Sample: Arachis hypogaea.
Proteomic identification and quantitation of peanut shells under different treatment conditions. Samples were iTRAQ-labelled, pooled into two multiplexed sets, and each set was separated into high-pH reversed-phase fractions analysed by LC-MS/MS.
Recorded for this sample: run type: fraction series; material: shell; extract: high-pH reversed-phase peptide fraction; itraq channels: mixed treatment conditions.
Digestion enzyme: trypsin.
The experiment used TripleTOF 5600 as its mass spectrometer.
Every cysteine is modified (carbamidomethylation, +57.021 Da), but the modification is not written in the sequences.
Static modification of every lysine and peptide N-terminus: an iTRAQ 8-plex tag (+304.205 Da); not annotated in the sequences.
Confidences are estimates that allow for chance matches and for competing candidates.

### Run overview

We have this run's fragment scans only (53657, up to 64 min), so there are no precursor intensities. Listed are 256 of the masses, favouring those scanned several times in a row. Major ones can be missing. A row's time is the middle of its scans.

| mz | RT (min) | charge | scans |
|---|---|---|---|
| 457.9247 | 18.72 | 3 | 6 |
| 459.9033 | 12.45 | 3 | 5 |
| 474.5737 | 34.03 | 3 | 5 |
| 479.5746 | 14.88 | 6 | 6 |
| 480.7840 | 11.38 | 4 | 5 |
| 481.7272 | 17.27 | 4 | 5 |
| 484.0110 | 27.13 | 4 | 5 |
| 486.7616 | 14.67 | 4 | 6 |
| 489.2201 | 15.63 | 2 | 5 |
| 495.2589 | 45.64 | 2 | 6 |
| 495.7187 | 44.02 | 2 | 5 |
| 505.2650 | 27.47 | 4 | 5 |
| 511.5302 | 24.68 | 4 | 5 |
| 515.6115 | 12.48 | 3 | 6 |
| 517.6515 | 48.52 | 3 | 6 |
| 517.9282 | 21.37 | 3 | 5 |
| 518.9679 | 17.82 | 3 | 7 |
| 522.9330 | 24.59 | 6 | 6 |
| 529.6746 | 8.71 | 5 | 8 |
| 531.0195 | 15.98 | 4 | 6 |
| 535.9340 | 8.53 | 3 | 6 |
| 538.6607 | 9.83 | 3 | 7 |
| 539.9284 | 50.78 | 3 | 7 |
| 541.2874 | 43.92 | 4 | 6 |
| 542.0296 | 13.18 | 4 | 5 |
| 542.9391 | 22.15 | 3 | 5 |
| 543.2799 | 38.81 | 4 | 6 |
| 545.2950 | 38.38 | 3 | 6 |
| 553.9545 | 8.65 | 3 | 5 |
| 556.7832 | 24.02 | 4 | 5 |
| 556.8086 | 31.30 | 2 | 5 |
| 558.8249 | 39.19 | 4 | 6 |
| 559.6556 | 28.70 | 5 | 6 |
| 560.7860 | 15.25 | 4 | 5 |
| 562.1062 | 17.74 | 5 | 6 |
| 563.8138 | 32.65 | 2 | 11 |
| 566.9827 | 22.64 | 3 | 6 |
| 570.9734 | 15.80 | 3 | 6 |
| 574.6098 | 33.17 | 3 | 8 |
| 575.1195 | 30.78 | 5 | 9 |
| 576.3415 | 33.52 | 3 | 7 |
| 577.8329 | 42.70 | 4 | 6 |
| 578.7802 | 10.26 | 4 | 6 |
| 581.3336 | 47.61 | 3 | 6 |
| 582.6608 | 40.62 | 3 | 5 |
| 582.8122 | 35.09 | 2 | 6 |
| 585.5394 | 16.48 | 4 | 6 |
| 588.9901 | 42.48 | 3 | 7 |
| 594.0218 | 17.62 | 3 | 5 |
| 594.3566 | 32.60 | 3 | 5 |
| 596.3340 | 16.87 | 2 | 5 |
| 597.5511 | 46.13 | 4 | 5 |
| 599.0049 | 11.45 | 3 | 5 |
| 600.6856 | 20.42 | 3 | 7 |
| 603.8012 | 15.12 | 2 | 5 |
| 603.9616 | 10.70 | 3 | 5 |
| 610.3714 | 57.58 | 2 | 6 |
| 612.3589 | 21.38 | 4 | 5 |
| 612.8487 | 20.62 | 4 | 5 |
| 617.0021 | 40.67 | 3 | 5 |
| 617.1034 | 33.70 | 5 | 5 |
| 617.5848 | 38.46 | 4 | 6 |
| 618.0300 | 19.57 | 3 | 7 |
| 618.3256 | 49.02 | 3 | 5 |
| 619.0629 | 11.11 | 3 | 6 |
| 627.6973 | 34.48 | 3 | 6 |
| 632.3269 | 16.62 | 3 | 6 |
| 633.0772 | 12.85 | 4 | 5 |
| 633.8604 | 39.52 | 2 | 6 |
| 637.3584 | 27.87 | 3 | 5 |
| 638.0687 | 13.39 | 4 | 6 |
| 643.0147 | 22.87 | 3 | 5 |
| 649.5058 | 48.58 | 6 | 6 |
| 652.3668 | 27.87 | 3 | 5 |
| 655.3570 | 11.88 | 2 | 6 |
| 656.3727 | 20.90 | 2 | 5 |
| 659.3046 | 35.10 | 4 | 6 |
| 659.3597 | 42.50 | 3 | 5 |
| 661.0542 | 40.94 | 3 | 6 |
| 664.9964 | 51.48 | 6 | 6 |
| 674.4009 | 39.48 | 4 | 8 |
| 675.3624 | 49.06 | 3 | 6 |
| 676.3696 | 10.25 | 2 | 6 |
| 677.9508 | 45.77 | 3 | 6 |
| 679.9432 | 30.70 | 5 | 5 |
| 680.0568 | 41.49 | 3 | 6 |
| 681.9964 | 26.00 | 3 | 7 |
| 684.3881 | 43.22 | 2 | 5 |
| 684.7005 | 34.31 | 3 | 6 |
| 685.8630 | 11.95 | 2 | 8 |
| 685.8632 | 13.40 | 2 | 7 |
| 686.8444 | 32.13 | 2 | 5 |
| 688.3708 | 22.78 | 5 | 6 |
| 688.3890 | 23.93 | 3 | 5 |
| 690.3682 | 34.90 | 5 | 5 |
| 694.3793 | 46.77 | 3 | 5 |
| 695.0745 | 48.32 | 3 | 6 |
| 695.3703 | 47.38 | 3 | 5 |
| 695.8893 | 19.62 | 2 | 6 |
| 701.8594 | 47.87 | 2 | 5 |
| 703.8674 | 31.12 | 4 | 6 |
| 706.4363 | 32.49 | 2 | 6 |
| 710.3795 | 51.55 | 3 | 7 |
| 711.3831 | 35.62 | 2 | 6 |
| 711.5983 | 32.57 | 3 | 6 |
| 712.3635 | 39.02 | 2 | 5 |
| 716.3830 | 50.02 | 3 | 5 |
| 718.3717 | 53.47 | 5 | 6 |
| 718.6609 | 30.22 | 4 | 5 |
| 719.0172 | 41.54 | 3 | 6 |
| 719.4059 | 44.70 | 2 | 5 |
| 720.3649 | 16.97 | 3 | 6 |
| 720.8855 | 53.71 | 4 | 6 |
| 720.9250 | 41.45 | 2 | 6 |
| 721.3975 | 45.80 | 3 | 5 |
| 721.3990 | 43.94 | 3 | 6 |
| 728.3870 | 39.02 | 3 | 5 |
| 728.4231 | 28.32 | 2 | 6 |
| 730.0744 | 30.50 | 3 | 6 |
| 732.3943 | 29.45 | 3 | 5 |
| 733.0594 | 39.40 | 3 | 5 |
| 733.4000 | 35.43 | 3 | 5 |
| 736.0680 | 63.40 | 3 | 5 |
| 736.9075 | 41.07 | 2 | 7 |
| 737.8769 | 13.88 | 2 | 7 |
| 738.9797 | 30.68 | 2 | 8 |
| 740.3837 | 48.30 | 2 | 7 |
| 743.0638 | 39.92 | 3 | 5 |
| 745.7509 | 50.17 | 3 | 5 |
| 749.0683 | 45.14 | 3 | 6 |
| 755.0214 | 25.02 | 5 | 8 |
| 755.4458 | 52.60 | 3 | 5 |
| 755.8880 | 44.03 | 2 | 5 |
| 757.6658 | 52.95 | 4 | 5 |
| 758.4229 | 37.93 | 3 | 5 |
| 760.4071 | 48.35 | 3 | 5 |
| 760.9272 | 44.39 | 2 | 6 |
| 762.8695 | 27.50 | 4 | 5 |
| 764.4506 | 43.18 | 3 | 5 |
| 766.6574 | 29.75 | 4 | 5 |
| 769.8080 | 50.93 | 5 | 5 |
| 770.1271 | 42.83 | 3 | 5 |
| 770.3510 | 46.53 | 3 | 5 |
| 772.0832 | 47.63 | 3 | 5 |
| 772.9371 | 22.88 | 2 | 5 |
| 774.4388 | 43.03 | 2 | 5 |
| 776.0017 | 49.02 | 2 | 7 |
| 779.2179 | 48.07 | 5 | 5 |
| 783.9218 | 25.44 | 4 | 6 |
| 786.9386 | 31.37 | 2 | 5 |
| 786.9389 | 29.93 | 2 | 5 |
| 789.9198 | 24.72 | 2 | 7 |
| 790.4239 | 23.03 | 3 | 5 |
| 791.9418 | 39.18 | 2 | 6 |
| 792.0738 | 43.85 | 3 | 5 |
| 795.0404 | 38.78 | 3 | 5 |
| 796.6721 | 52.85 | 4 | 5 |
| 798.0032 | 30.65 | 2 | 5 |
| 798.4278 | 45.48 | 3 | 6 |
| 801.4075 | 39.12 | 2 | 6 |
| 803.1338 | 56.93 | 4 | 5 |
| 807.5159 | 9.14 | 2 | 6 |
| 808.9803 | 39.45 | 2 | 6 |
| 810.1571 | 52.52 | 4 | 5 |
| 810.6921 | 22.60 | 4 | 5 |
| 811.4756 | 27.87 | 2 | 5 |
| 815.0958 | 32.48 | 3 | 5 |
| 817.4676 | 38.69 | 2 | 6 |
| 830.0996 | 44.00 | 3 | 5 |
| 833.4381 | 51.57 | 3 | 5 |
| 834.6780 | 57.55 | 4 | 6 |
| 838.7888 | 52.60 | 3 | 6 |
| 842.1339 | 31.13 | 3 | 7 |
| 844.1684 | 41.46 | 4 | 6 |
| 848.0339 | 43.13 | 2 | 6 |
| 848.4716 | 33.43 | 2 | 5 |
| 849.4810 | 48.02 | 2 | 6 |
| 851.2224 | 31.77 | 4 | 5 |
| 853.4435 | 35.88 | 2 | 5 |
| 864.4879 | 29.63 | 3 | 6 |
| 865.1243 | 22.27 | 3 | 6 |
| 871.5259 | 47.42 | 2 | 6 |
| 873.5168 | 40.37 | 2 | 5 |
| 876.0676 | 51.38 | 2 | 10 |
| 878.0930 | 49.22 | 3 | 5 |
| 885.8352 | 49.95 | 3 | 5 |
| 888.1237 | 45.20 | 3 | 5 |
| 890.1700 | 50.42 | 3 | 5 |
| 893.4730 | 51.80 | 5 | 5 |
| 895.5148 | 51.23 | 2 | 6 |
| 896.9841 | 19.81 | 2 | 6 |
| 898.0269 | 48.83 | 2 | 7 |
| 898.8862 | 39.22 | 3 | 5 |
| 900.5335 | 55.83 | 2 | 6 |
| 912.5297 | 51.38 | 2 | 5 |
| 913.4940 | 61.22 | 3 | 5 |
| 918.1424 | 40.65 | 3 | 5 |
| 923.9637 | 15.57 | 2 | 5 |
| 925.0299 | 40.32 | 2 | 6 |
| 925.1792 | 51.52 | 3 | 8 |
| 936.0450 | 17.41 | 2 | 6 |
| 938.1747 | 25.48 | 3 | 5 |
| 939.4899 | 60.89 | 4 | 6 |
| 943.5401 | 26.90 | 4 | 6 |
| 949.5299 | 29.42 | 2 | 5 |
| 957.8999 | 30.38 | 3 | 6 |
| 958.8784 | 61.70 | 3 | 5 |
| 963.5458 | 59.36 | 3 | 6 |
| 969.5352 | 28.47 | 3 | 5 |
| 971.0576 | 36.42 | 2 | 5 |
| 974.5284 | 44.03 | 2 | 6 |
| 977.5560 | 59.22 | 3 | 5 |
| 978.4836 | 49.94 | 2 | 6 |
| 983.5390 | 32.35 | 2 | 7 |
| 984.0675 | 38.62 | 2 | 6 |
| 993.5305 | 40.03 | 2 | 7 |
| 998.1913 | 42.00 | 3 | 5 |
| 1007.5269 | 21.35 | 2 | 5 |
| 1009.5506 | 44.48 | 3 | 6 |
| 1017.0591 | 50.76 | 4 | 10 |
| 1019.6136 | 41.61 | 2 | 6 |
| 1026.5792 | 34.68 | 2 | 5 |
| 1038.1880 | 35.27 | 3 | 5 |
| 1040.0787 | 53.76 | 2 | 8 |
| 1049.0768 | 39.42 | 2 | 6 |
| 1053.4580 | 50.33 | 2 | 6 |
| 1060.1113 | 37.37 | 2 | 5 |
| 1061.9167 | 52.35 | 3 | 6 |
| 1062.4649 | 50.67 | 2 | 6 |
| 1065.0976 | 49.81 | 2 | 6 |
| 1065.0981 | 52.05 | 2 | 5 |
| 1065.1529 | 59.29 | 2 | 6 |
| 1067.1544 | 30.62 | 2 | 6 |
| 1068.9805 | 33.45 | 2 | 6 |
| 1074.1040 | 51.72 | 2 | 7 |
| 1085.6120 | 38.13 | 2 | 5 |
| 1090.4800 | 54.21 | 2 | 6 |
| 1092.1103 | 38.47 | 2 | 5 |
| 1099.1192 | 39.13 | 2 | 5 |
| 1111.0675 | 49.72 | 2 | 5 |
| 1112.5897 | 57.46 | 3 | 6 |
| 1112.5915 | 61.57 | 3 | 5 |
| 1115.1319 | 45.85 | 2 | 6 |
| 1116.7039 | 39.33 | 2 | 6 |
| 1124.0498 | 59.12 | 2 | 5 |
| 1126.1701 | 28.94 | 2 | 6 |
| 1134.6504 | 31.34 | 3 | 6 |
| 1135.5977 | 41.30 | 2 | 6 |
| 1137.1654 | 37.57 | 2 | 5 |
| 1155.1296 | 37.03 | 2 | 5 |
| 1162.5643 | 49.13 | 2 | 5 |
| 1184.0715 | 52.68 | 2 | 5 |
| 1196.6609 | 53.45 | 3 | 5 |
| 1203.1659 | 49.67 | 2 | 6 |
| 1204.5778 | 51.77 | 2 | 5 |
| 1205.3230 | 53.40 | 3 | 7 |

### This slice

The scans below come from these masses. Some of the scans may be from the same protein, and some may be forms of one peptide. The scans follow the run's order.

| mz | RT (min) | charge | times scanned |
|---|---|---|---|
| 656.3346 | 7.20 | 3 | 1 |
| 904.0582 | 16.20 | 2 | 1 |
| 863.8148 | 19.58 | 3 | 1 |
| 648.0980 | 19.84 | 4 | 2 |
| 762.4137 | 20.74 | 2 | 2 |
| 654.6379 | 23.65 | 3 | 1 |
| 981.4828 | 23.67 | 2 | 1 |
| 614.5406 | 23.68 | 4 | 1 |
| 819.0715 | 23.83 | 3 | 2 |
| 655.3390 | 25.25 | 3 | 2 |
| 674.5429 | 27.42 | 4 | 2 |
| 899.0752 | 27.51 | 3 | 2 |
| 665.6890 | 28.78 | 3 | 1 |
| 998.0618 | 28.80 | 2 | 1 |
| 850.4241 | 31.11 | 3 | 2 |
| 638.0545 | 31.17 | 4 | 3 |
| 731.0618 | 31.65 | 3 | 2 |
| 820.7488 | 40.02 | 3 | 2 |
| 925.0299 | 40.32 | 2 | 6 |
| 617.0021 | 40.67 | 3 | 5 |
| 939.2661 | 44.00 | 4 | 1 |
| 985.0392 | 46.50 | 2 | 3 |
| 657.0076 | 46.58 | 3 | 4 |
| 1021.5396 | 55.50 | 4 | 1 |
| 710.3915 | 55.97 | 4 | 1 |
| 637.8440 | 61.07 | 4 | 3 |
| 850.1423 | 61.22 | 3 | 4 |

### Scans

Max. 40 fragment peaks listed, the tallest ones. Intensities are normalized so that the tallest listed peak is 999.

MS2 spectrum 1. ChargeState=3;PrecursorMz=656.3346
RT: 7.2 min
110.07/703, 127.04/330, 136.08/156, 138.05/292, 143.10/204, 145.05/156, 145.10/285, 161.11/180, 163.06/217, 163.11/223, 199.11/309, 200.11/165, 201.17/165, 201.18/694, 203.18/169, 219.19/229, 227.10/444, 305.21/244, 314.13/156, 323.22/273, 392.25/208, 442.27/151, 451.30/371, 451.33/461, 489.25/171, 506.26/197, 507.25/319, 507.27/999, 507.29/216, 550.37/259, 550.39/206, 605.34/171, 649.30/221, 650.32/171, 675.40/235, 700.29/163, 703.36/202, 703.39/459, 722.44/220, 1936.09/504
Peak assignments:
y1	451.33
y2	550.39
y4	722.44
b1	392.25
b2	507.27
b4	703.39
b2-H2O	489.25
internal PES	314.13
Shortlist: {"SDPVPESNDGDVK": 0.99}
From: Protein disulfide-isomerase (Ahy_B08g094091, A0A444Y833)

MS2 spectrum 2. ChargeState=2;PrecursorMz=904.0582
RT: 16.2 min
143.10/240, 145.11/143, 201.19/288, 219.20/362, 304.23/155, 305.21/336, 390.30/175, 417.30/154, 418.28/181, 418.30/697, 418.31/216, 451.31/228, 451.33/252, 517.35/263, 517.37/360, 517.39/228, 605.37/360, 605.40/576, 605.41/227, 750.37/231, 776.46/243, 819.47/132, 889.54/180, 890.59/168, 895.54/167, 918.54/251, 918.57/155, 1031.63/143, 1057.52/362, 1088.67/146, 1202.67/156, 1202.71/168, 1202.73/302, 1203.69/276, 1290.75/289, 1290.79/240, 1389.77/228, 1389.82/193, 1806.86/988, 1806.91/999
Peak assignments:
y1	451.31
y3	605.40
y5	776.46
y6	889.54
y10	1203.69
y11	1290.75
y12	1389.82
b1	418.30
b2	517.37
b7	918.57
b8	1031.63
b9	1088.67
b10	1202.71
a1	390.30
prec-NH3^2	895.54
intact tag	305.21
Shortlist: {"IVSTGGVIGNPGK": 0.99}
From: Miraculin (Ahy_B05g074359, A0A444YYM6)

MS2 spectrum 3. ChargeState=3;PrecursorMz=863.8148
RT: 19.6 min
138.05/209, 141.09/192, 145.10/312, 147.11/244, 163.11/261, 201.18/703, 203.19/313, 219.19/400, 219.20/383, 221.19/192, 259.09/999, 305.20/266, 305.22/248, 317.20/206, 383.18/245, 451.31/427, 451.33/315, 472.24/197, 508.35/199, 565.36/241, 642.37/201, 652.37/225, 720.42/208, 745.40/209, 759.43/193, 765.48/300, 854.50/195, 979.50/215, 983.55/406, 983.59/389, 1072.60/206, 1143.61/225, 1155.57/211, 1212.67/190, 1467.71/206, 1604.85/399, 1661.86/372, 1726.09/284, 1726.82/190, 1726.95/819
Peak assignments:
y1	451.31
y2	565.36
y4	765.48
y7	1072.60
b3	983.59
b5	1212.67
b6^2	642.37
b8^2	759.43
b9	1604.85
b10	1661.86
Shortlist: {"KMDQTASFSGYLSNK": 0.99}
From: Pectin acetylesterase (Ahy_A01g003776, A0A445ETU5)

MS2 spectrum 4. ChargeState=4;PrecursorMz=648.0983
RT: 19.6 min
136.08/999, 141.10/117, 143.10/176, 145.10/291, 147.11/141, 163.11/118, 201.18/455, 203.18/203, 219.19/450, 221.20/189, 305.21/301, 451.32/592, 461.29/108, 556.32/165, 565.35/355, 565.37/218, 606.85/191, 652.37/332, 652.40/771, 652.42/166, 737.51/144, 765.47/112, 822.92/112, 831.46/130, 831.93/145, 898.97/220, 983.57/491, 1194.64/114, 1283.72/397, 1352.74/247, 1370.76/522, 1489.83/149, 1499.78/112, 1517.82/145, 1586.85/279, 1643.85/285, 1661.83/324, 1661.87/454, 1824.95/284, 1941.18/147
The same neutral mass as scan 3, in a different charge state and at about the same time. The peaks in common include that scan's b10, y1 and y4.
Peak assignments:
y1	451.32
y3	652.40
y4	765.47
b1	737.51
b3	983.57
b4^2	556.32
b5^2	606.85
b6	1283.72
b7	1370.76
b8	1517.82
b10	1661.87
b11	1824.95
b7-H2O	1352.74
b9-H2O	1586.85
b10-H2O	1643.85
b10-NH3^2	822.92
a8	1489.83
imm. Y	136.08
intact tag	305.21
Shortlist: {"KMDQTASFSGYLSNK": 0.99}
From: Pectin acetylesterase (Ahy_A01g003776, A0A445ETU5)

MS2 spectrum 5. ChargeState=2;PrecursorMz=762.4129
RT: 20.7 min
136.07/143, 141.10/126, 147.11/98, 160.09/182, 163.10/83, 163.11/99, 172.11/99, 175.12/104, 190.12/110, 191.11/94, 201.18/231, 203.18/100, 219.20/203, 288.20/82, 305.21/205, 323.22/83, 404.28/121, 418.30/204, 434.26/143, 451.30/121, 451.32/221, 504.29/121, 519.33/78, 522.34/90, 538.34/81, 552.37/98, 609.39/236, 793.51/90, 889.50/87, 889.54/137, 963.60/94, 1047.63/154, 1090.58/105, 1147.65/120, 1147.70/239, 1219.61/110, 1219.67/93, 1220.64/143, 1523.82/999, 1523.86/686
Peak assignments:
y1	175.12
y2	288.20
y10	1090.58
b1	434.26
prec	1523.82
intact tag	305.21
Shortlist: {"EISALSDSELR": 0.90}
From: Protein translocase subunit SecA (Ahy_A09g045136, A0A445BLN6)

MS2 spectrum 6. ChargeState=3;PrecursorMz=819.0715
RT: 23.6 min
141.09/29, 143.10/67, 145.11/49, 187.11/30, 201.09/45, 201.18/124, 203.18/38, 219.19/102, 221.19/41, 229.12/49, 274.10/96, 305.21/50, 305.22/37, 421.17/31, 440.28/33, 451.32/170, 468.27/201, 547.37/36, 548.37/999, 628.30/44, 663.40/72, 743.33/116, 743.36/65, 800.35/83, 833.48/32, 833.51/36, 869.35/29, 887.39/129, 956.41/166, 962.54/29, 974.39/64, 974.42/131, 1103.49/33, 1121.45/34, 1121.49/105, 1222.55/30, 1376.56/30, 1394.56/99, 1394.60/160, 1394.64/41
Peak assignments:
y1	451.32
y2	548.37
y3	663.40
y5	833.51
y6	962.54
b1	468.27
b2	628.30
b3	743.33
b4	800.35
b5	887.39
b6	974.42
b7	1121.49
b8	1222.55
b10	1394.60
b6-H2O	956.41
b7-H2O	1103.49
b10-H2O	1376.56
a1	440.28
internal EA	201.09
internal VE	229.12
internal TGD	274.10
internal FTGD	421.17
Shortlist: {"YCDGSSFTGDVEAVDPK": 0.99}
From: Pectin acetylesterase (Ahy_A01g003776, A0A445ETU5)

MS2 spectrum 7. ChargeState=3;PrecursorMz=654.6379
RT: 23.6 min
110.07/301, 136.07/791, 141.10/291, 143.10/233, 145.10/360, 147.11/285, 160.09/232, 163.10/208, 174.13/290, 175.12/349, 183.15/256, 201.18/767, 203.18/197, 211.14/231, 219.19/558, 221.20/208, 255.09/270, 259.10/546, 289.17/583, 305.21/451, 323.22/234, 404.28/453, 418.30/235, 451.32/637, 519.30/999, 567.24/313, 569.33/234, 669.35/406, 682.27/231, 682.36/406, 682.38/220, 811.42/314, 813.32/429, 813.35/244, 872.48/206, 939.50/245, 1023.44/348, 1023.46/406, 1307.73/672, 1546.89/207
Peak assignments:
y1	175.12
y2	289.17
y4	567.24
y5	682.27
y6	813.32
y8	1023.46
b1	404.28
b2	519.30
b3	682.38
b4	811.42
imm. Y	136.07
intact tag	305.21
Shortlist: {"VDYEQPLMDYDNR": 0.99}
From: XS domain-containing protein (Ahy_A09g042603, A0A445BGB6)

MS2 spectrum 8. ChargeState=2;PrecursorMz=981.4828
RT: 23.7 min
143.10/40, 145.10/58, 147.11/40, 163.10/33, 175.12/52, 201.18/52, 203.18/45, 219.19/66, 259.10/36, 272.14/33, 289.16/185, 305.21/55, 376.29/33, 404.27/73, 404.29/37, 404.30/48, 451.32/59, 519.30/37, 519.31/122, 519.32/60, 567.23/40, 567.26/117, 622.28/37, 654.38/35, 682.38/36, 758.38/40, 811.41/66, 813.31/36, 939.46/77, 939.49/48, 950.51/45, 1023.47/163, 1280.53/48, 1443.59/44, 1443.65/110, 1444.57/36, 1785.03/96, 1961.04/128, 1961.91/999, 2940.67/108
Same neutral mass as scan 7, in a different charge state and at about the same time. Recurring here: scan 7's b1, b2, b3, b4, y1, y2, y6 and y8.
Peak assignments:
y1	175.12
y2	289.16
y4	567.26
y6	813.31
y8	1023.47
y11	1443.59
b1	404.29
b2	519.31
b3	682.38
b4	811.41
b5	939.46
y2-NH3	272.14
a1	376.29
a3	654.38
intact tag	305.21
Shortlist: {"VDYEQPLMDYDNR": 0.99}
From: XS domain-containing protein (Ahy_A09g042603, A0A445BGB6)

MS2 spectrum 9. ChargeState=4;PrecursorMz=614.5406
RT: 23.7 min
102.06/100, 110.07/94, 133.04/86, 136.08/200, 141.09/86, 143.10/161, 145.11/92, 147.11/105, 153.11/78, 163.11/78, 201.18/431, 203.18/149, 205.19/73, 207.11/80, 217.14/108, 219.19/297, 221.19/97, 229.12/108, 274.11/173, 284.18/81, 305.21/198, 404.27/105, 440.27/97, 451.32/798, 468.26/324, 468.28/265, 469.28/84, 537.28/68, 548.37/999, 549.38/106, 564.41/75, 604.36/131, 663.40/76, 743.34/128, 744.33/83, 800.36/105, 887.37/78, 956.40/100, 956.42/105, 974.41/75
The same neutral mass as scan 6, at another charge and at about the same time. The peaks in common include scan 6's b1, b3, b4, b5, b6, y1, y2 and y3.
Peak assignments:
y1	451.32
y2	548.37
y3	663.40
b1	468.28
b3	743.34
b4	800.36
b5	887.37
b6	974.41
b6-H2O	956.40
internal VE	229.12
imm. E	102.06
imm. C(cam)	133.04
imm. Y	136.08
Shortlist: {"YCDGSSFTGDVEAVDPK": 0.99}
From: Pectin acetylesterase (Ahy_A01g003776, A0A445ETU5)

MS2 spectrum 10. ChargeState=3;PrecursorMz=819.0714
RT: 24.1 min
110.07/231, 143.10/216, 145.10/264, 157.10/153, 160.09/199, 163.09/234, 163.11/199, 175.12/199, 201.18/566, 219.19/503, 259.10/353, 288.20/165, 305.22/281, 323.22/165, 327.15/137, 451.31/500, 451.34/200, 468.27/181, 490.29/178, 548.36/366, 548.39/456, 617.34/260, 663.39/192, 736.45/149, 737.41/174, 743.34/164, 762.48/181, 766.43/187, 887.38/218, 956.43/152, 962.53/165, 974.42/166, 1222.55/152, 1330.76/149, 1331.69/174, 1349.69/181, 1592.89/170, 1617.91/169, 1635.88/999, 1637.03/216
The same precursor as scan 6. Shared peaks include that scan's b3, b5, b6, b8, y1, y2, y3 and y6.
Peak assignments:
y1	451.31
y2	548.36
y3	663.39
y4	762.48
y6	962.53
y9^2	617.34
b1	468.27
b3	743.34
b5	887.38
b6	974.42
b8	1222.55
b6-H2O	956.43
Shortlist: {"YCDGSSFTGDVEAVDPK": 0.99}
From: Pectin acetylesterase (Ahy_A01g003776, A0A445ETU5)

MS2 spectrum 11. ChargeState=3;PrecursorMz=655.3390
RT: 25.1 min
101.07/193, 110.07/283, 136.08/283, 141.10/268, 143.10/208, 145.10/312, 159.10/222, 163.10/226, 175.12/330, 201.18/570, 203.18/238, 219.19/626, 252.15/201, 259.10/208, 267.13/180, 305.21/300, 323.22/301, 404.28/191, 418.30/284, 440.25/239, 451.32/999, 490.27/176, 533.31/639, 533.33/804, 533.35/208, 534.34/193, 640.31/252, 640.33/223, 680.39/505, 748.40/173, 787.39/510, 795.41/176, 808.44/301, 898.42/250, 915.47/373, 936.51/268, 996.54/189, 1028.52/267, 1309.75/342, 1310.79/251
Peak assignments:
y1	175.12
y5	640.31
y6	787.39
y8	1028.52
b1	418.30
b2	533.33
b3	680.39
b4	808.44
b5	936.51
y7-NH3	898.42
imm. H	110.07
intact tag	305.21
Shortlist: {"LDFQQLQFEAQHR": 0.99}
From: CG-1 domain-containing protein (Ahy_A10g050816, A0A445BAJ4)

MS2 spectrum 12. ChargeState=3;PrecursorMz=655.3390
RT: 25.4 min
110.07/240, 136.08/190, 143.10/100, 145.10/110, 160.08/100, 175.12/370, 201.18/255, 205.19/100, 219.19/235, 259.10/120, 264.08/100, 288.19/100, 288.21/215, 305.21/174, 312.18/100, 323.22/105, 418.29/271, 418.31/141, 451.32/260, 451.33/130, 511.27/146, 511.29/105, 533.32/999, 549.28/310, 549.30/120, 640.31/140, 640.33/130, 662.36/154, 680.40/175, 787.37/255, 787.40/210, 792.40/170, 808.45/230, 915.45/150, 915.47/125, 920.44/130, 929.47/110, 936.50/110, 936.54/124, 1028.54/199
The same precursor as scan 11 and at about the same time. Recurring here: scan 11's b2, b3, b4, b5, y1, y5, y6 and y8.
Peak assignments:
y1	175.12
y2	312.18
y4	511.27
y5	640.31
y6	787.40
y7	915.45
y8	1028.54
b1	418.29
b2	533.32
b3	680.40
b4	808.45
b5	936.50
imm. H	110.07
intact tag	305.21
Shortlist: {"LDFQQLQFEAQHR": 0.99}
From: CG-1 domain-containing protein (Ahy_A10g050816, A0A445BAJ4)

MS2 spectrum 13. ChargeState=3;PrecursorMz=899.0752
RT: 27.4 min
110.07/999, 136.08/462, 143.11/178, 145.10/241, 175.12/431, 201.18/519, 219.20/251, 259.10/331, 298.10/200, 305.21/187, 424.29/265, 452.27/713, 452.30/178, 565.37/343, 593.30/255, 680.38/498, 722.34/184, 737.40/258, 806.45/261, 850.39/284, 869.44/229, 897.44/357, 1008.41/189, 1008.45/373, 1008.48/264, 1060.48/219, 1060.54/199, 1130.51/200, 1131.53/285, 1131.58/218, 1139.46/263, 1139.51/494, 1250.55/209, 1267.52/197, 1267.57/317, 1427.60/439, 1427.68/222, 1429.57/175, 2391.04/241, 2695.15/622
Peak assignments:
y1	175.12
y5	722.34
y6	850.39
y8	1008.45
y9	1139.51
y10	1267.57
y11	1427.60
y16^2	1008.41
b1	452.27
b2	565.37
b3	680.38
b4	737.40
b5	897.44
b7	1131.53
y10-NH3	1250.55
a1	424.29
internal HC	298.10
imm. H	110.07
imm. Y	136.08
Shortlist: {"FIDGCYAHCQMGTQETWMR": 0.99}
From: Pectin acetylesterase (Ahy_A01g003776, A0A445ETU5)

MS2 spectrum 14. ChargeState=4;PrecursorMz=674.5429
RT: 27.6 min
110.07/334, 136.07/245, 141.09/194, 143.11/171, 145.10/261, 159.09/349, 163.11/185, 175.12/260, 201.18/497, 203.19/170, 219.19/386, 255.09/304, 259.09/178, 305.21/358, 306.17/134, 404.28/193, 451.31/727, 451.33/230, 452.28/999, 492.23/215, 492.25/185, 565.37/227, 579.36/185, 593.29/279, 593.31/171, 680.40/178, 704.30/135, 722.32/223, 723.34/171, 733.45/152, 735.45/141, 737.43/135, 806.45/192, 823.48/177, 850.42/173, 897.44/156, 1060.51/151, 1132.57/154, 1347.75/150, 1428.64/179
Same neutral mass as scan 13, at another charge and at about the same time. Recurring here: scan 13's b1, b2, b3, b5, y1 and y5.
Peak assignments:
y1	175.12
y3	492.23
y4	593.29
y5	722.32
b1	452.28
b2	565.37
b3	680.40
b5	897.44
b6	1060.51
b9	1428.64
imm. H	110.07
imm. Y	136.07
imm. W	159.09
intact tag	305.21
Shortlist: {"FIDGCYAHCQMGTQETWMR": 0.99}
From: Pectin acetylesterase (Ahy_A01g003776, A0A445ETU5)

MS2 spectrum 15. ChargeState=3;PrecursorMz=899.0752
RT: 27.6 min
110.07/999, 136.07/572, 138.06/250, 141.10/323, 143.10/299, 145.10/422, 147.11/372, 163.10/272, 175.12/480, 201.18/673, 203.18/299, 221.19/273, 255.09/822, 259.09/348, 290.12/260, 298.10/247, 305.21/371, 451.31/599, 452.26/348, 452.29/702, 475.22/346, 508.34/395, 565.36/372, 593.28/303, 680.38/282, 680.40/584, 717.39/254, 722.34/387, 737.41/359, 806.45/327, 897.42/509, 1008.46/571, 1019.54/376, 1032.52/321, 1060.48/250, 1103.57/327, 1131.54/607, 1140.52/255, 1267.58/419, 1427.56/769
The same precursor as scan 13 and at about the same time. Shared peaks include scan 13's b2, b3, b4, b7, y5 and y8.
Peak assignments:
y4	593.28
y5	722.34
y8	1008.46
y11	1427.56
b2	565.36
b3	680.40
b4	737.41
b7	1131.54
imm. H	110.07
imm. Y	136.07
intact tag	305.21
Shortlist: {"FIDGCYAHCQMGTQETWMR": 0.90}
From: Pectin acetylesterase (Ahy_A01g003776, A0A445ETU5)

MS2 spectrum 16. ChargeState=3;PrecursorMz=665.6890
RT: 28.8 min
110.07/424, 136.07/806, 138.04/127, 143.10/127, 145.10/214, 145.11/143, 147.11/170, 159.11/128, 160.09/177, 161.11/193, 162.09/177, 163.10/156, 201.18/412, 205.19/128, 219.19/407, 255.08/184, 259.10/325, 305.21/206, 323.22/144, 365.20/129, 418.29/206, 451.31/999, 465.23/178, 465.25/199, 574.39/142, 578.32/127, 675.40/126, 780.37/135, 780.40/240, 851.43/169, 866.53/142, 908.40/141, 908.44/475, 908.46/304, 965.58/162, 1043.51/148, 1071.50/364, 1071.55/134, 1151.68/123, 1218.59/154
Peak assignments:
y1	451.31
b1	465.25
b2	578.32
b4	780.40
b5	851.43
b6	908.44
b7	1071.50
b8	1218.59
imm. Y	136.07
Shortlist: {"CISDAGYFINVK": 0.99}
From: Pectin acetylesterase (Ahy_A01g003776, A0A445ETU5)

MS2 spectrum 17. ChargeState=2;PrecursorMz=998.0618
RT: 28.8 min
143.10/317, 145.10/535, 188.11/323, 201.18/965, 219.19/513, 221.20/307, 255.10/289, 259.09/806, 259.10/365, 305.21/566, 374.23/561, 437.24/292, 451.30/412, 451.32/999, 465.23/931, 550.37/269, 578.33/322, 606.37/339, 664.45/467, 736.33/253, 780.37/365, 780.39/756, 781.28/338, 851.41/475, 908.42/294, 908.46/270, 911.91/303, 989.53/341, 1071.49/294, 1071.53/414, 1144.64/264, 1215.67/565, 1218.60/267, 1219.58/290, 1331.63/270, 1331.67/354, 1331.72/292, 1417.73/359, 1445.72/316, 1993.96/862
Same neutral mass as scan 16, in a different charge state and at about the same time. The peaks in common include scan 16's b2, b4, b7, b8 and y1.
Peak assignments:
y1	451.32
y3	664.45
b1	465.23
b2	578.33
b4	780.39
b5	851.41
b6	908.46
b7	1071.53
b8	1218.60
b9	1331.67
b10	1445.72
a1	437.24
prec-NH3^2	989.53
Shortlist: {"CISDAGYFINVK": 0.99}
From: Pectin acetylesterase (Ahy_A01g003776, A0A445ETU5)

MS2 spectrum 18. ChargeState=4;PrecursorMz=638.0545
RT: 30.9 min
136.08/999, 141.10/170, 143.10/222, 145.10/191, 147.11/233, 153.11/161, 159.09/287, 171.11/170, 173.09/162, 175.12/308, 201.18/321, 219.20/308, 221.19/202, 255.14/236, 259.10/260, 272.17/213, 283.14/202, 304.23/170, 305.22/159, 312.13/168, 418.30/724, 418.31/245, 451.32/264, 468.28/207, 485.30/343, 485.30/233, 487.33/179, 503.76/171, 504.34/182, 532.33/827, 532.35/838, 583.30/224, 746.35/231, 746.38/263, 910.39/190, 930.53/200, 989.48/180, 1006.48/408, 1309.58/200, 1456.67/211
Peak assignments:
y1	175.12
y2	272.17
y4	485.30
y8	1006.48
y11	1309.58
y12	1456.67
y15^2	910.39
b1	418.30
b2	532.35
b6	930.53
y2-NH3	255.14
y5-NH3	583.30
y6-NH3	746.35
a2	504.34
internal TA	173.09
imm. Y	136.08
imm. W	159.09
Shortlist: {"LNPTAEYFTSDGWYDGRPR": 0.99}
From: 1,4-alpha-glucan-branching enzyme 1, chloroplastic/amyloplastic (Ahy_A06g028110, A0A445CQC8)

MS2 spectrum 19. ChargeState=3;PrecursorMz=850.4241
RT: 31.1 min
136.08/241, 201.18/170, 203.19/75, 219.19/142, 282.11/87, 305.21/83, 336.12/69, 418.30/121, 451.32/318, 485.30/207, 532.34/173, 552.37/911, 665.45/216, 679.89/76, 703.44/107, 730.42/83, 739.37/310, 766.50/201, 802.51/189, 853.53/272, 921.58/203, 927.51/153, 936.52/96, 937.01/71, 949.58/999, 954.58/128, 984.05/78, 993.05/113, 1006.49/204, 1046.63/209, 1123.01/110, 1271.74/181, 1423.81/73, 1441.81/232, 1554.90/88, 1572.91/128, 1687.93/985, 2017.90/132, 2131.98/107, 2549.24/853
Same neutral mass as scan 18, in a different charge state and at about the same time. Shared peaks include that scan's b1, b2, y4 and y8.
Peak assignments:
y4	485.30
y8	1006.49
y17	2017.90
b1	418.30
b2	532.34
prec	2549.24
imm. Y	136.08
Shortlist: {"LNPTAEYFTSDGWYDGRPR": 0.60}
From: 1,4-alpha-glucan-branching enzyme 1, chloroplastic/amyloplastic (Ahy_A06g028110, A0A445CQC8), if the peptide is right
Likely interfering peptide: RLEVFPPQSTLDPSIYGDQTSTITK (4+), giving y1 451.32, y2 552.37, y3 665.45, b3 703.44, y4 766.50, b4 802.51, y5 853.53, b5 949.58, y6 954.58, b6 1046.63, b8 1271.74, b11 1572.91, b12 1687.93

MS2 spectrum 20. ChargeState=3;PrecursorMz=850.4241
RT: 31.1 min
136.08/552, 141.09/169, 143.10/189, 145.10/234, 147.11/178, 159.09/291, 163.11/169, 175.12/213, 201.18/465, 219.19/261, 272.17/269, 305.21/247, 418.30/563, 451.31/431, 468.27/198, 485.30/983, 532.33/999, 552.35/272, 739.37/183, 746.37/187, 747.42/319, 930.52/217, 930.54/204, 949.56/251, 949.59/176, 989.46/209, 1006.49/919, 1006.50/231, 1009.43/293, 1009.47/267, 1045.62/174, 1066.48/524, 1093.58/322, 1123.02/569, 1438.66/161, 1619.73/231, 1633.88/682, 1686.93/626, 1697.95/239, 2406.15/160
Same neutral mass as scan 18, at another charge and at about the same time. Recurring here: that scan's b1, b6, y1, y2, y4 and y8.
Peak assignments:
y1	175.12
y2	272.17
y4	485.30
y8	1006.49
y13	1619.73
y18^2	1066.48
b1	418.30
b6	930.52
b7	1093.58
y4-NH3	468.27
y6-NH3	746.37
y8-NH3	989.46
y12-H2O	1438.66
imm. Y	136.08
imm. W	159.09
Shortlist: {"LNPTAEYFTSDGWYDGRPR": 0.90}
From: 1,4-alpha-glucan-branching enzyme 1, chloroplastic/amyloplastic (Ahy_A06g028110, A0A445CQC8)

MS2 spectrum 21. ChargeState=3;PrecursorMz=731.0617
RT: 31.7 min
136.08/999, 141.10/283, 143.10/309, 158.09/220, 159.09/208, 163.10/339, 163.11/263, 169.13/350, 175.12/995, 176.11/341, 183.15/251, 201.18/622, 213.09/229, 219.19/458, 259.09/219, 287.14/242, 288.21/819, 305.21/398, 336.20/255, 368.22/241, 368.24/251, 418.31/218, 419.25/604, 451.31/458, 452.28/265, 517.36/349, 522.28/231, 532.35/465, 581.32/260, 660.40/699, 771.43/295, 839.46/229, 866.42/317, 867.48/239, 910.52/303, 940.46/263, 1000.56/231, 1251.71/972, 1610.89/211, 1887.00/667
Peak assignments:
y1	175.12
y2	288.21
y7	771.43
y12	1251.71
y15	1610.89
b1	452.28
b2	581.32
b5	940.46
y1-NH3	158.09
y3-NH3	368.22
y8-NH3	910.52
intact tag	305.21
Shortlist: {"FELMDGAPVRGESIPIR": 0.90}
From: Vacuolar protein sorting-associated protein (Ahy_A09g046349, A0A445BPN8)

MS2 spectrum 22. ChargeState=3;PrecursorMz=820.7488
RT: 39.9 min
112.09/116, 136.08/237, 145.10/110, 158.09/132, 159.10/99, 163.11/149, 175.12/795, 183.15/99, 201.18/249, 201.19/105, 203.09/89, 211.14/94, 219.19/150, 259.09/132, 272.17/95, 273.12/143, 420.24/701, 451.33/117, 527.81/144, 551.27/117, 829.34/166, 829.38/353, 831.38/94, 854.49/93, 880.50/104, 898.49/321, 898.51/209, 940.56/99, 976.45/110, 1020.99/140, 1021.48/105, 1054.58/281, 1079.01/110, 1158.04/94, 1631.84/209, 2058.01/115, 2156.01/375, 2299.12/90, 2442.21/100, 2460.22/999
Peak assignments:
y1	175.12
y8	898.49
y9^2	527.81
y14	1631.84
y17^2	1020.99
b1	420.24
b2	551.27
b4	829.38
b5	976.45
b15	2058.01
y1-NH3	158.09
y2-NH3	273.12
y8-H2O	880.50
prec	2460.22
internal PL-CO	183.15
internal PL	211.14
imm. R-NH3	112.09
imm. Y	136.08
Shortlist: {"DMYDFMALDRPSTPLIDR": 0.90}
From: 1,4-alpha-glucan-branching enzyme 1, chloroplastic/amyloplastic (Ahy_A06g028110, A0A445CQC8)

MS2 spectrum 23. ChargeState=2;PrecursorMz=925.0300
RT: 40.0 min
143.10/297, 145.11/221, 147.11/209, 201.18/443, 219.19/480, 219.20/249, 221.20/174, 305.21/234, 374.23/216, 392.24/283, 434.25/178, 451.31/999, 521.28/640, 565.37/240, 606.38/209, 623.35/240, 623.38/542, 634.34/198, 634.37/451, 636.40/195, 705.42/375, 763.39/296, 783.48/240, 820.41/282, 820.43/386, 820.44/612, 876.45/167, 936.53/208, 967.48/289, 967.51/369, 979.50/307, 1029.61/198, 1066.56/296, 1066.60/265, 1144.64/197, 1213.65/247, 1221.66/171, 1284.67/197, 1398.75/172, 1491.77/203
Peak assignments:
y1	451.31
y2	565.37
y3	636.40
y4	783.48
y6	1029.61
y7	1144.64
b1	392.24
b2	521.28
b3	634.37
b4	705.42
b5	820.44
b6	967.51
b7	1066.56
b8	1213.65
b9	1284.67
b10	1398.75
a3	606.38
Shortlist: {"SELADFVFANK": 0.99}
From: Protein disulfide-isomerase (Ahy_B08g094091, A0A444Y833)

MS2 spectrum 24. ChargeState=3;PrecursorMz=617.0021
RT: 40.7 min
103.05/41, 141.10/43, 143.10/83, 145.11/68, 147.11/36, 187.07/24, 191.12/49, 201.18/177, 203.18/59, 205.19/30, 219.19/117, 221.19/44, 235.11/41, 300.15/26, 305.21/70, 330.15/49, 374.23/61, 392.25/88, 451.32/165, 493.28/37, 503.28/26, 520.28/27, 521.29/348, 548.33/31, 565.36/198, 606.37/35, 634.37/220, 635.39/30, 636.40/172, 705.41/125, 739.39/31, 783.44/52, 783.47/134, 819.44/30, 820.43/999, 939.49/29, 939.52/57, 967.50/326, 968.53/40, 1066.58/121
The same neutral mass as scan 23, in a different charge state. Shared peaks include that scan's b4, b5, b6, b7, y1, y2, y3 and y4.
Peak assignments:
y1	451.32
y2	565.36
y3	636.40
y4	783.47
b1	392.25
b2	521.29
b3	634.37
b4	705.41
b5	820.43
b6	967.50
b7	1066.58
y2-NH3	548.33
b2-H2O	503.28
a2	493.28
a3	606.37
internal AD	187.07
internal LAD	300.15
intact tag	305.21
Shortlist: {"SELADFVFANK": 0.99}
From: Protein disulfide-isomerase (Ahy_B08g094091, A0A444Y833)

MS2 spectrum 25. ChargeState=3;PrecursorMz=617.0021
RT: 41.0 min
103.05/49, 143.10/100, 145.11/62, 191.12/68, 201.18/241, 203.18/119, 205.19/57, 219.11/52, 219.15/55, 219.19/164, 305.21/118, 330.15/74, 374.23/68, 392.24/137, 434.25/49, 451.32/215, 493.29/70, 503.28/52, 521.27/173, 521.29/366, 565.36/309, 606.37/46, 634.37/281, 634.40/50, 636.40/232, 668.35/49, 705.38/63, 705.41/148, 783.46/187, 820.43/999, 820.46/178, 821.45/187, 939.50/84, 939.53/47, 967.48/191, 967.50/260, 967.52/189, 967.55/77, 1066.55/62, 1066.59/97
The same precursor as scan 24 and at about the same time. Shared peaks include scan 24's b4, b5, b6, b7, y1, y2, y3 and y4.
Peak assignments:
y1	451.32
y2	565.36
y3	636.40
y4	783.46
b1	392.24
b2	521.29
b3	634.37
b4	705.41
b5	820.43
b6	967.50
b7	1066.59
b2-H2O	503.28
a2	493.29
a3	606.37
a6	939.50
internal FA-CO	191.12
internal FA	219.11
intact tag	305.21
Shortlist: {"SELADFVFANK": 0.99}
From: Protein disulfide-isomerase (Ahy_B08g094091, A0A444Y833)

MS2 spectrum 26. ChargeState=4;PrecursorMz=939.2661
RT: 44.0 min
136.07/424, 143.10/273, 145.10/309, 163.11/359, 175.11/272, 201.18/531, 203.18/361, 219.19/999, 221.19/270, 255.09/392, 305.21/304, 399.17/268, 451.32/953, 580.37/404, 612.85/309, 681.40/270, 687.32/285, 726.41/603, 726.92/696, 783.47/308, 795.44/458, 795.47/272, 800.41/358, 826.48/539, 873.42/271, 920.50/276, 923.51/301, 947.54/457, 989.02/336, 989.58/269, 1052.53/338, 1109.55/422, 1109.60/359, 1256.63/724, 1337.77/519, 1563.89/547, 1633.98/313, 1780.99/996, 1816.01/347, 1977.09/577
Peak assignments:
y1	451.32
y2	580.37
y3	681.40
y4	795.44
y5	923.51
y6	1052.53
y7	1109.55
y8	1256.63
b6^2	612.85
b7	1337.77
b8^2	726.41
b10^2	826.48
b11	1780.99
b12^2	947.54
b13-H2O	1977.09
intact tag	305.21
Shortlist: {"KLGDSDLNISEITLGTMTFGEQNTEK": 0.99}
From: NADP-dependent oxidoreductase domain-containing protein (Ahy_B02g059389, A0A445AGM3)

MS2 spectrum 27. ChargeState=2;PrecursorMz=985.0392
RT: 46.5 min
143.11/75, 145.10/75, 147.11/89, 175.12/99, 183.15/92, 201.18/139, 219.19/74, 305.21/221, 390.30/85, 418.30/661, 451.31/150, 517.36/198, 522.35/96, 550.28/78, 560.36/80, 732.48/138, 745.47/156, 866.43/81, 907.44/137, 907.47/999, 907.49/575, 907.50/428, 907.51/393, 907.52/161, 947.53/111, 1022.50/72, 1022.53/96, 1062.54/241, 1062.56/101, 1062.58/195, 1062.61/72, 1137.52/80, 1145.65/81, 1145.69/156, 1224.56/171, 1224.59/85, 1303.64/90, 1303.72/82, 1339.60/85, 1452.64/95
Peak assignments:
y1	175.12
y5	550.28
y8	907.47
y9	1022.50
y10	1137.52
y11	1224.56
y12	1339.60
b1	418.30
b2	517.36
b4	745.47
b6	947.53
b7	1062.56
a1	390.30
intact tag	305.21
Shortlist: {"IVLDSDDPLFGGFNR": 0.99}
From: 1,4-alpha-glucan-branching enzyme 1, chloroplastic/amyloplastic (Ahy_A06g028110, A0A445CQC8)

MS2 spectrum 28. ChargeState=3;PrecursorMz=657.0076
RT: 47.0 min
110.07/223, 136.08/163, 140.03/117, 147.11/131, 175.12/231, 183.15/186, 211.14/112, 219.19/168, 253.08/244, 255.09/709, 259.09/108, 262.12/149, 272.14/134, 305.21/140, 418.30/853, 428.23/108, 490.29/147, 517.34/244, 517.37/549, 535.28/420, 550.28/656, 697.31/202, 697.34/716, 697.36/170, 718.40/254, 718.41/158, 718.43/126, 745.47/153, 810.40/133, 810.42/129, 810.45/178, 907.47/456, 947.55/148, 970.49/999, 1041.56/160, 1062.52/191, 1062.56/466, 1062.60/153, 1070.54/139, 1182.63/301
Same neutral mass as scan 27, in a different charge state. Shared peaks include that scan's b1, b2, b4, b6, b7, y1, y5 and y8.
Peak assignments:
y1	175.12
y5	550.28
y6	697.34
y7	810.42
y8	907.47
b1	418.30
b2	517.37
b4	745.47
b6	947.55
b7	1062.56
y2-NH3	272.14
internal FN	262.12
intact tag	305.21
Shortlist: {"IVLDSDDPLFGGFNR": 0.99}
From: 1,4-alpha-glucan-branching enzyme 1, chloroplastic/amyloplastic (Ahy_A06g028110, A0A445CQC8)

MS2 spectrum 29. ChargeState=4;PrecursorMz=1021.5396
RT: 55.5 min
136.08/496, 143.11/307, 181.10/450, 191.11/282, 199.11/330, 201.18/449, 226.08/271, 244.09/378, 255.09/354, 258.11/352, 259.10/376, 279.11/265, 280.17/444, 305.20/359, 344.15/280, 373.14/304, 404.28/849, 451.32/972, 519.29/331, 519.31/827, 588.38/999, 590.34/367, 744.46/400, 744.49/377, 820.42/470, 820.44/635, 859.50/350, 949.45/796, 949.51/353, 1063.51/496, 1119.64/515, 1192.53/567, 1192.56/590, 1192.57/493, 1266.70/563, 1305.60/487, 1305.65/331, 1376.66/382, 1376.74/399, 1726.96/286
Peak assignments:
y1	451.32
y2	588.38
y4	744.46
y5	859.50
y7	1119.64
y8	1266.70
y12	1726.96
b1	404.28
b2	519.31
b3	590.34
b5	820.44
b7	1063.51
b8	1192.56
b9	1305.65
internal EN-H2O	226.08
internal EN	244.09
internal QE	258.11
imm. Y	136.08
Shortlist: {"VDATEENELAQEYDIQGFPTVYFFIDGVHK": 0.90}
From: Protein disulfide-isomerase (Ahy_B08g094091, A0A444Y833)

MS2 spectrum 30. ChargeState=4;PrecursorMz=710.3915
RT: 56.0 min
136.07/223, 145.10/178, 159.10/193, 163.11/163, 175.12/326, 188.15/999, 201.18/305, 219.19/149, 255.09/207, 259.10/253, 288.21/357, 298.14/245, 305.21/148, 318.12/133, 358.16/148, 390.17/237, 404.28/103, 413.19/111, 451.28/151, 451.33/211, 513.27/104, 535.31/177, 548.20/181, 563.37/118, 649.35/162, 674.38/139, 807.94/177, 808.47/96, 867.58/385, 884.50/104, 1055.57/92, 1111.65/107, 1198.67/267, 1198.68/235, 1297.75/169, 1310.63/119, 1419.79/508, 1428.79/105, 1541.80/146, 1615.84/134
Peak assignments:
y1	175.12
y4	867.58
y6	1111.65
b5^2	451.28
b7^2	535.31
b8	1198.67
b9	1297.75
b10	1428.79
b12^2	807.94
b3-NH3	674.38
prec^2	1419.79
internal PAE	298.14
internal DIE	358.16
Shortlist: {"TERPLPAEVMADIEDIFKR": 0.99}
From: NADP-dependent oxidoreductase domain-containing protein (Ahy_B02g059389, A0A445AGM3)

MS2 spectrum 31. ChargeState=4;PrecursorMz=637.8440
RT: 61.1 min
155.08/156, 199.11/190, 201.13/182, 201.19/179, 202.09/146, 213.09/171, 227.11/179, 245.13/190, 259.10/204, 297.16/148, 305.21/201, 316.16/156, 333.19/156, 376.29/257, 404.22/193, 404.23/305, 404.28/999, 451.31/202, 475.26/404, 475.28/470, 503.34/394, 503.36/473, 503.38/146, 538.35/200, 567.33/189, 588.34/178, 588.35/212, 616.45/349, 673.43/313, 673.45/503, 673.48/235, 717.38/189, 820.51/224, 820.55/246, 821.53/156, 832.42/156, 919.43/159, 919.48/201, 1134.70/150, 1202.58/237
Peak assignments:
y3	333.19
y4	404.23
y5	475.26
y6	588.34
y7	717.38
y8	832.42
y12	1202.58
b1	404.28
b2	503.36
b3	616.45
b4	673.45
b8	1134.70
y2-NH3	245.13
y3-NH3	316.16
a1	376.29
internal GP	155.08
internal SL	201.13
intact tag	305.21
Shortlist: {"VVLGFLNSLVGPESDELAAASR": 0.99}
From: Protein disulfide-isomerase (Ahy_B08g094091, A0A444Y833)

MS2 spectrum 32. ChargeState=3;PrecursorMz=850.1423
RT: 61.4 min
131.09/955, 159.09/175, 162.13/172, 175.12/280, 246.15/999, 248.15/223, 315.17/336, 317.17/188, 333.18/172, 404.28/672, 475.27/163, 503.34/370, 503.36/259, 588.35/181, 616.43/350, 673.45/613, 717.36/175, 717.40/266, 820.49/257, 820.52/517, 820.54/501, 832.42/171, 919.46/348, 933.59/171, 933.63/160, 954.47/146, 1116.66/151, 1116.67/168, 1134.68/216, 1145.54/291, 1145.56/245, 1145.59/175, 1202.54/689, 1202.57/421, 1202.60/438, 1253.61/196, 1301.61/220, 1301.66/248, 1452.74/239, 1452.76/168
Same neutral mass as scan 31, at another charge and at about the same time. Recurring here: scan 31's b3, b4, b8, y5, y6, y7, y8 and y12.
Peak assignments:
y1	175.12
y5	475.27
y6	588.35
y7	717.40
y8	832.42
y9	919.46
y11	1145.54
y12	1202.57
y13	1301.66
b1	404.28
b2	503.34
b3	616.43
b4	673.45
b5	820.52
b6	933.59
b8	1134.68
b8-H2O	1116.67
internal LNS	315.17
Shortlist: {"VVLGFLNSLVGPESDELAAASR": 0.99}
From: Protein disulfide-isomerase (Ahy_B08g094091, A0A444Y833)

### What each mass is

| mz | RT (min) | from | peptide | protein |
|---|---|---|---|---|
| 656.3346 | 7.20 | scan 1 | SDPVPESNDGDVK | Protein disulfide-isomerase (A0A444Y833) |
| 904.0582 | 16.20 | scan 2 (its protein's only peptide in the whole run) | IVSTGGVIGNPGK | Miraculin (A0A444YYM6) (rests on one peptide) |
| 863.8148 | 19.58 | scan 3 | KMDQTASFSGYLSNK | Pectin acetylesterase (A0A445ETU5) |
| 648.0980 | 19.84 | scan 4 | KMDQTASFSGYLSNK | Pectin acetylesterase (A0A445ETU5) |
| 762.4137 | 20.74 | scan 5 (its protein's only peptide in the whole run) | EISALSDSELR | Protein translocase subunit SecA (A0A445BLN6) (rests on one peptide) |
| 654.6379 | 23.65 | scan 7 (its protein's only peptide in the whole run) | VDYEQPLMDYDNR | XS domain-containing protein (A0A445BGB6) (rests on one peptide) |
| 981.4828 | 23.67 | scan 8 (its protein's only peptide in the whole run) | VDYEQPLMDYDNR | XS domain-containing protein (A0A445BGB6) (rests on one peptide) |
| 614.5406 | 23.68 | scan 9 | YCDGSSFTGDVEAVDPK | Pectin acetylesterase (A0A445ETU5) |
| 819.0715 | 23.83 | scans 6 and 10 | YCDGSSFTGDVEAVDPK | Pectin acetylesterase (A0A445ETU5) |
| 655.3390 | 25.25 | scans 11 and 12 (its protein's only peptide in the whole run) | LDFQQLQFEAQHR | CG-1 domain-containing protein (A0A445BAJ4) (rests on one peptide) |
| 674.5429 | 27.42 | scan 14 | FIDGCYAHCQMGTQETWMR | Pectin acetylesterase (A0A445ETU5) |
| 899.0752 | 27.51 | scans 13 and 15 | FIDGCYAHCQMGTQETWMR | Pectin acetylesterase (A0A445ETU5) |
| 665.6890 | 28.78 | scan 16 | CISDAGYFINVK | Pectin acetylesterase (A0A445ETU5) |
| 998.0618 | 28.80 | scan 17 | CISDAGYFINVK | Pectin acetylesterase (A0A445ETU5) |
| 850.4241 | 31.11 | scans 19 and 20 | LNPTAEYFTSDGWYDGRPR | 1,4-alpha-glucan-branching enzyme 1, chloroplastic/amyloplastic (A0A445CQC8) |
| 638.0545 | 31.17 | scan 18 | LNPTAEYFTSDGWYDGRPR | 1,4-alpha-glucan-branching enzyme 1, chloroplastic/amyloplastic (A0A445CQC8) |
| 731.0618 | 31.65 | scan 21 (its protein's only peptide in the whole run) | FELMDGAPVRGESIPIR | Vacuolar protein sorting-associated protein (A0A445BPN8) (rests on one peptide) |
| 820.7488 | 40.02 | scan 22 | DMYDFMALDRPSTPLIDR | 1,4-alpha-glucan-branching enzyme 1, chloroplastic/amyloplastic (A0A445CQC8) |
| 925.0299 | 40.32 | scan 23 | SELADFVFANK | Protein disulfide-isomerase (A0A444Y833) |
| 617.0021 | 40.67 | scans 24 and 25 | SELADFVFANK | Protein disulfide-isomerase (A0A444Y833) |
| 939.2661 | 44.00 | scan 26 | KLGDSDLNISEITLGTMTFGEQNTEK | NADP-dependent oxidoreductase domain-containing protein (A0A445AGM3) |
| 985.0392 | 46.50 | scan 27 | IVLDSDDPLFGGFNR | 1,4-alpha-glucan-branching enzyme 1, chloroplastic/amyloplastic (A0A445CQC8) |
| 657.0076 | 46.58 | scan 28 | IVLDSDDPLFGGFNR | 1,4-alpha-glucan-branching enzyme 1, chloroplastic/amyloplastic (A0A445CQC8) |
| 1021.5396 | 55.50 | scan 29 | VDATEENELAQEYDIQGFPTVYFFIDGVHK | Protein disulfide-isomerase (A0A444Y833) |
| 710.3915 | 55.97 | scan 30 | TERPLPAEVMADIEDIFKR | NADP-dependent oxidoreductase domain-containing protein (A0A445AGM3) |
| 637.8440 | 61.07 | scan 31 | VVLGFLNSLVGPESDELAAASR | Protein disulfide-isomerase (A0A444Y833) |
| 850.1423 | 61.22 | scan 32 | VVLGFLNSLVGPESDELAAASR | Protein disulfide-isomerase (A0A444Y833) |

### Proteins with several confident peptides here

- Scans 1, 23, 24, 25, 29, 31 and 32: 4 peptides of Protein disulfide-isomerase (Ahy_B08g094091, A0A444Y833). These scans cover residues 153-182, 224-245, 295-305 and 426-438 of its 586 residues.
- Scans 3, 4, 6, 9, 10, 13, 14, 15, 16 and 17: 4 peptides of Pectin acetylesterase (Ahy_A01g003776, A0A445ETU5). These scans cover residues 160-174, 191-207, 267-278 and 398-416 of its 466 residues.
- Scans 18, 20, 22, 27 and 28: 3 peptides of 1,4-alpha-glucan-branching enzyme 1, chloroplastic/amyloplastic (Ahy_A06g028110, A0A445CQC8). These scans cover residues 635-652 and 796-829 of its 896 residues. Scan 19 may belong here too.
- Scans 26 and 30: 2 peptides of NADP-dependent oxidoreductase domain-containing protein (Ahy_B02g059389, A0A445AGM3). These scans cover residues 62-87 and 389-407 of its 414 residues.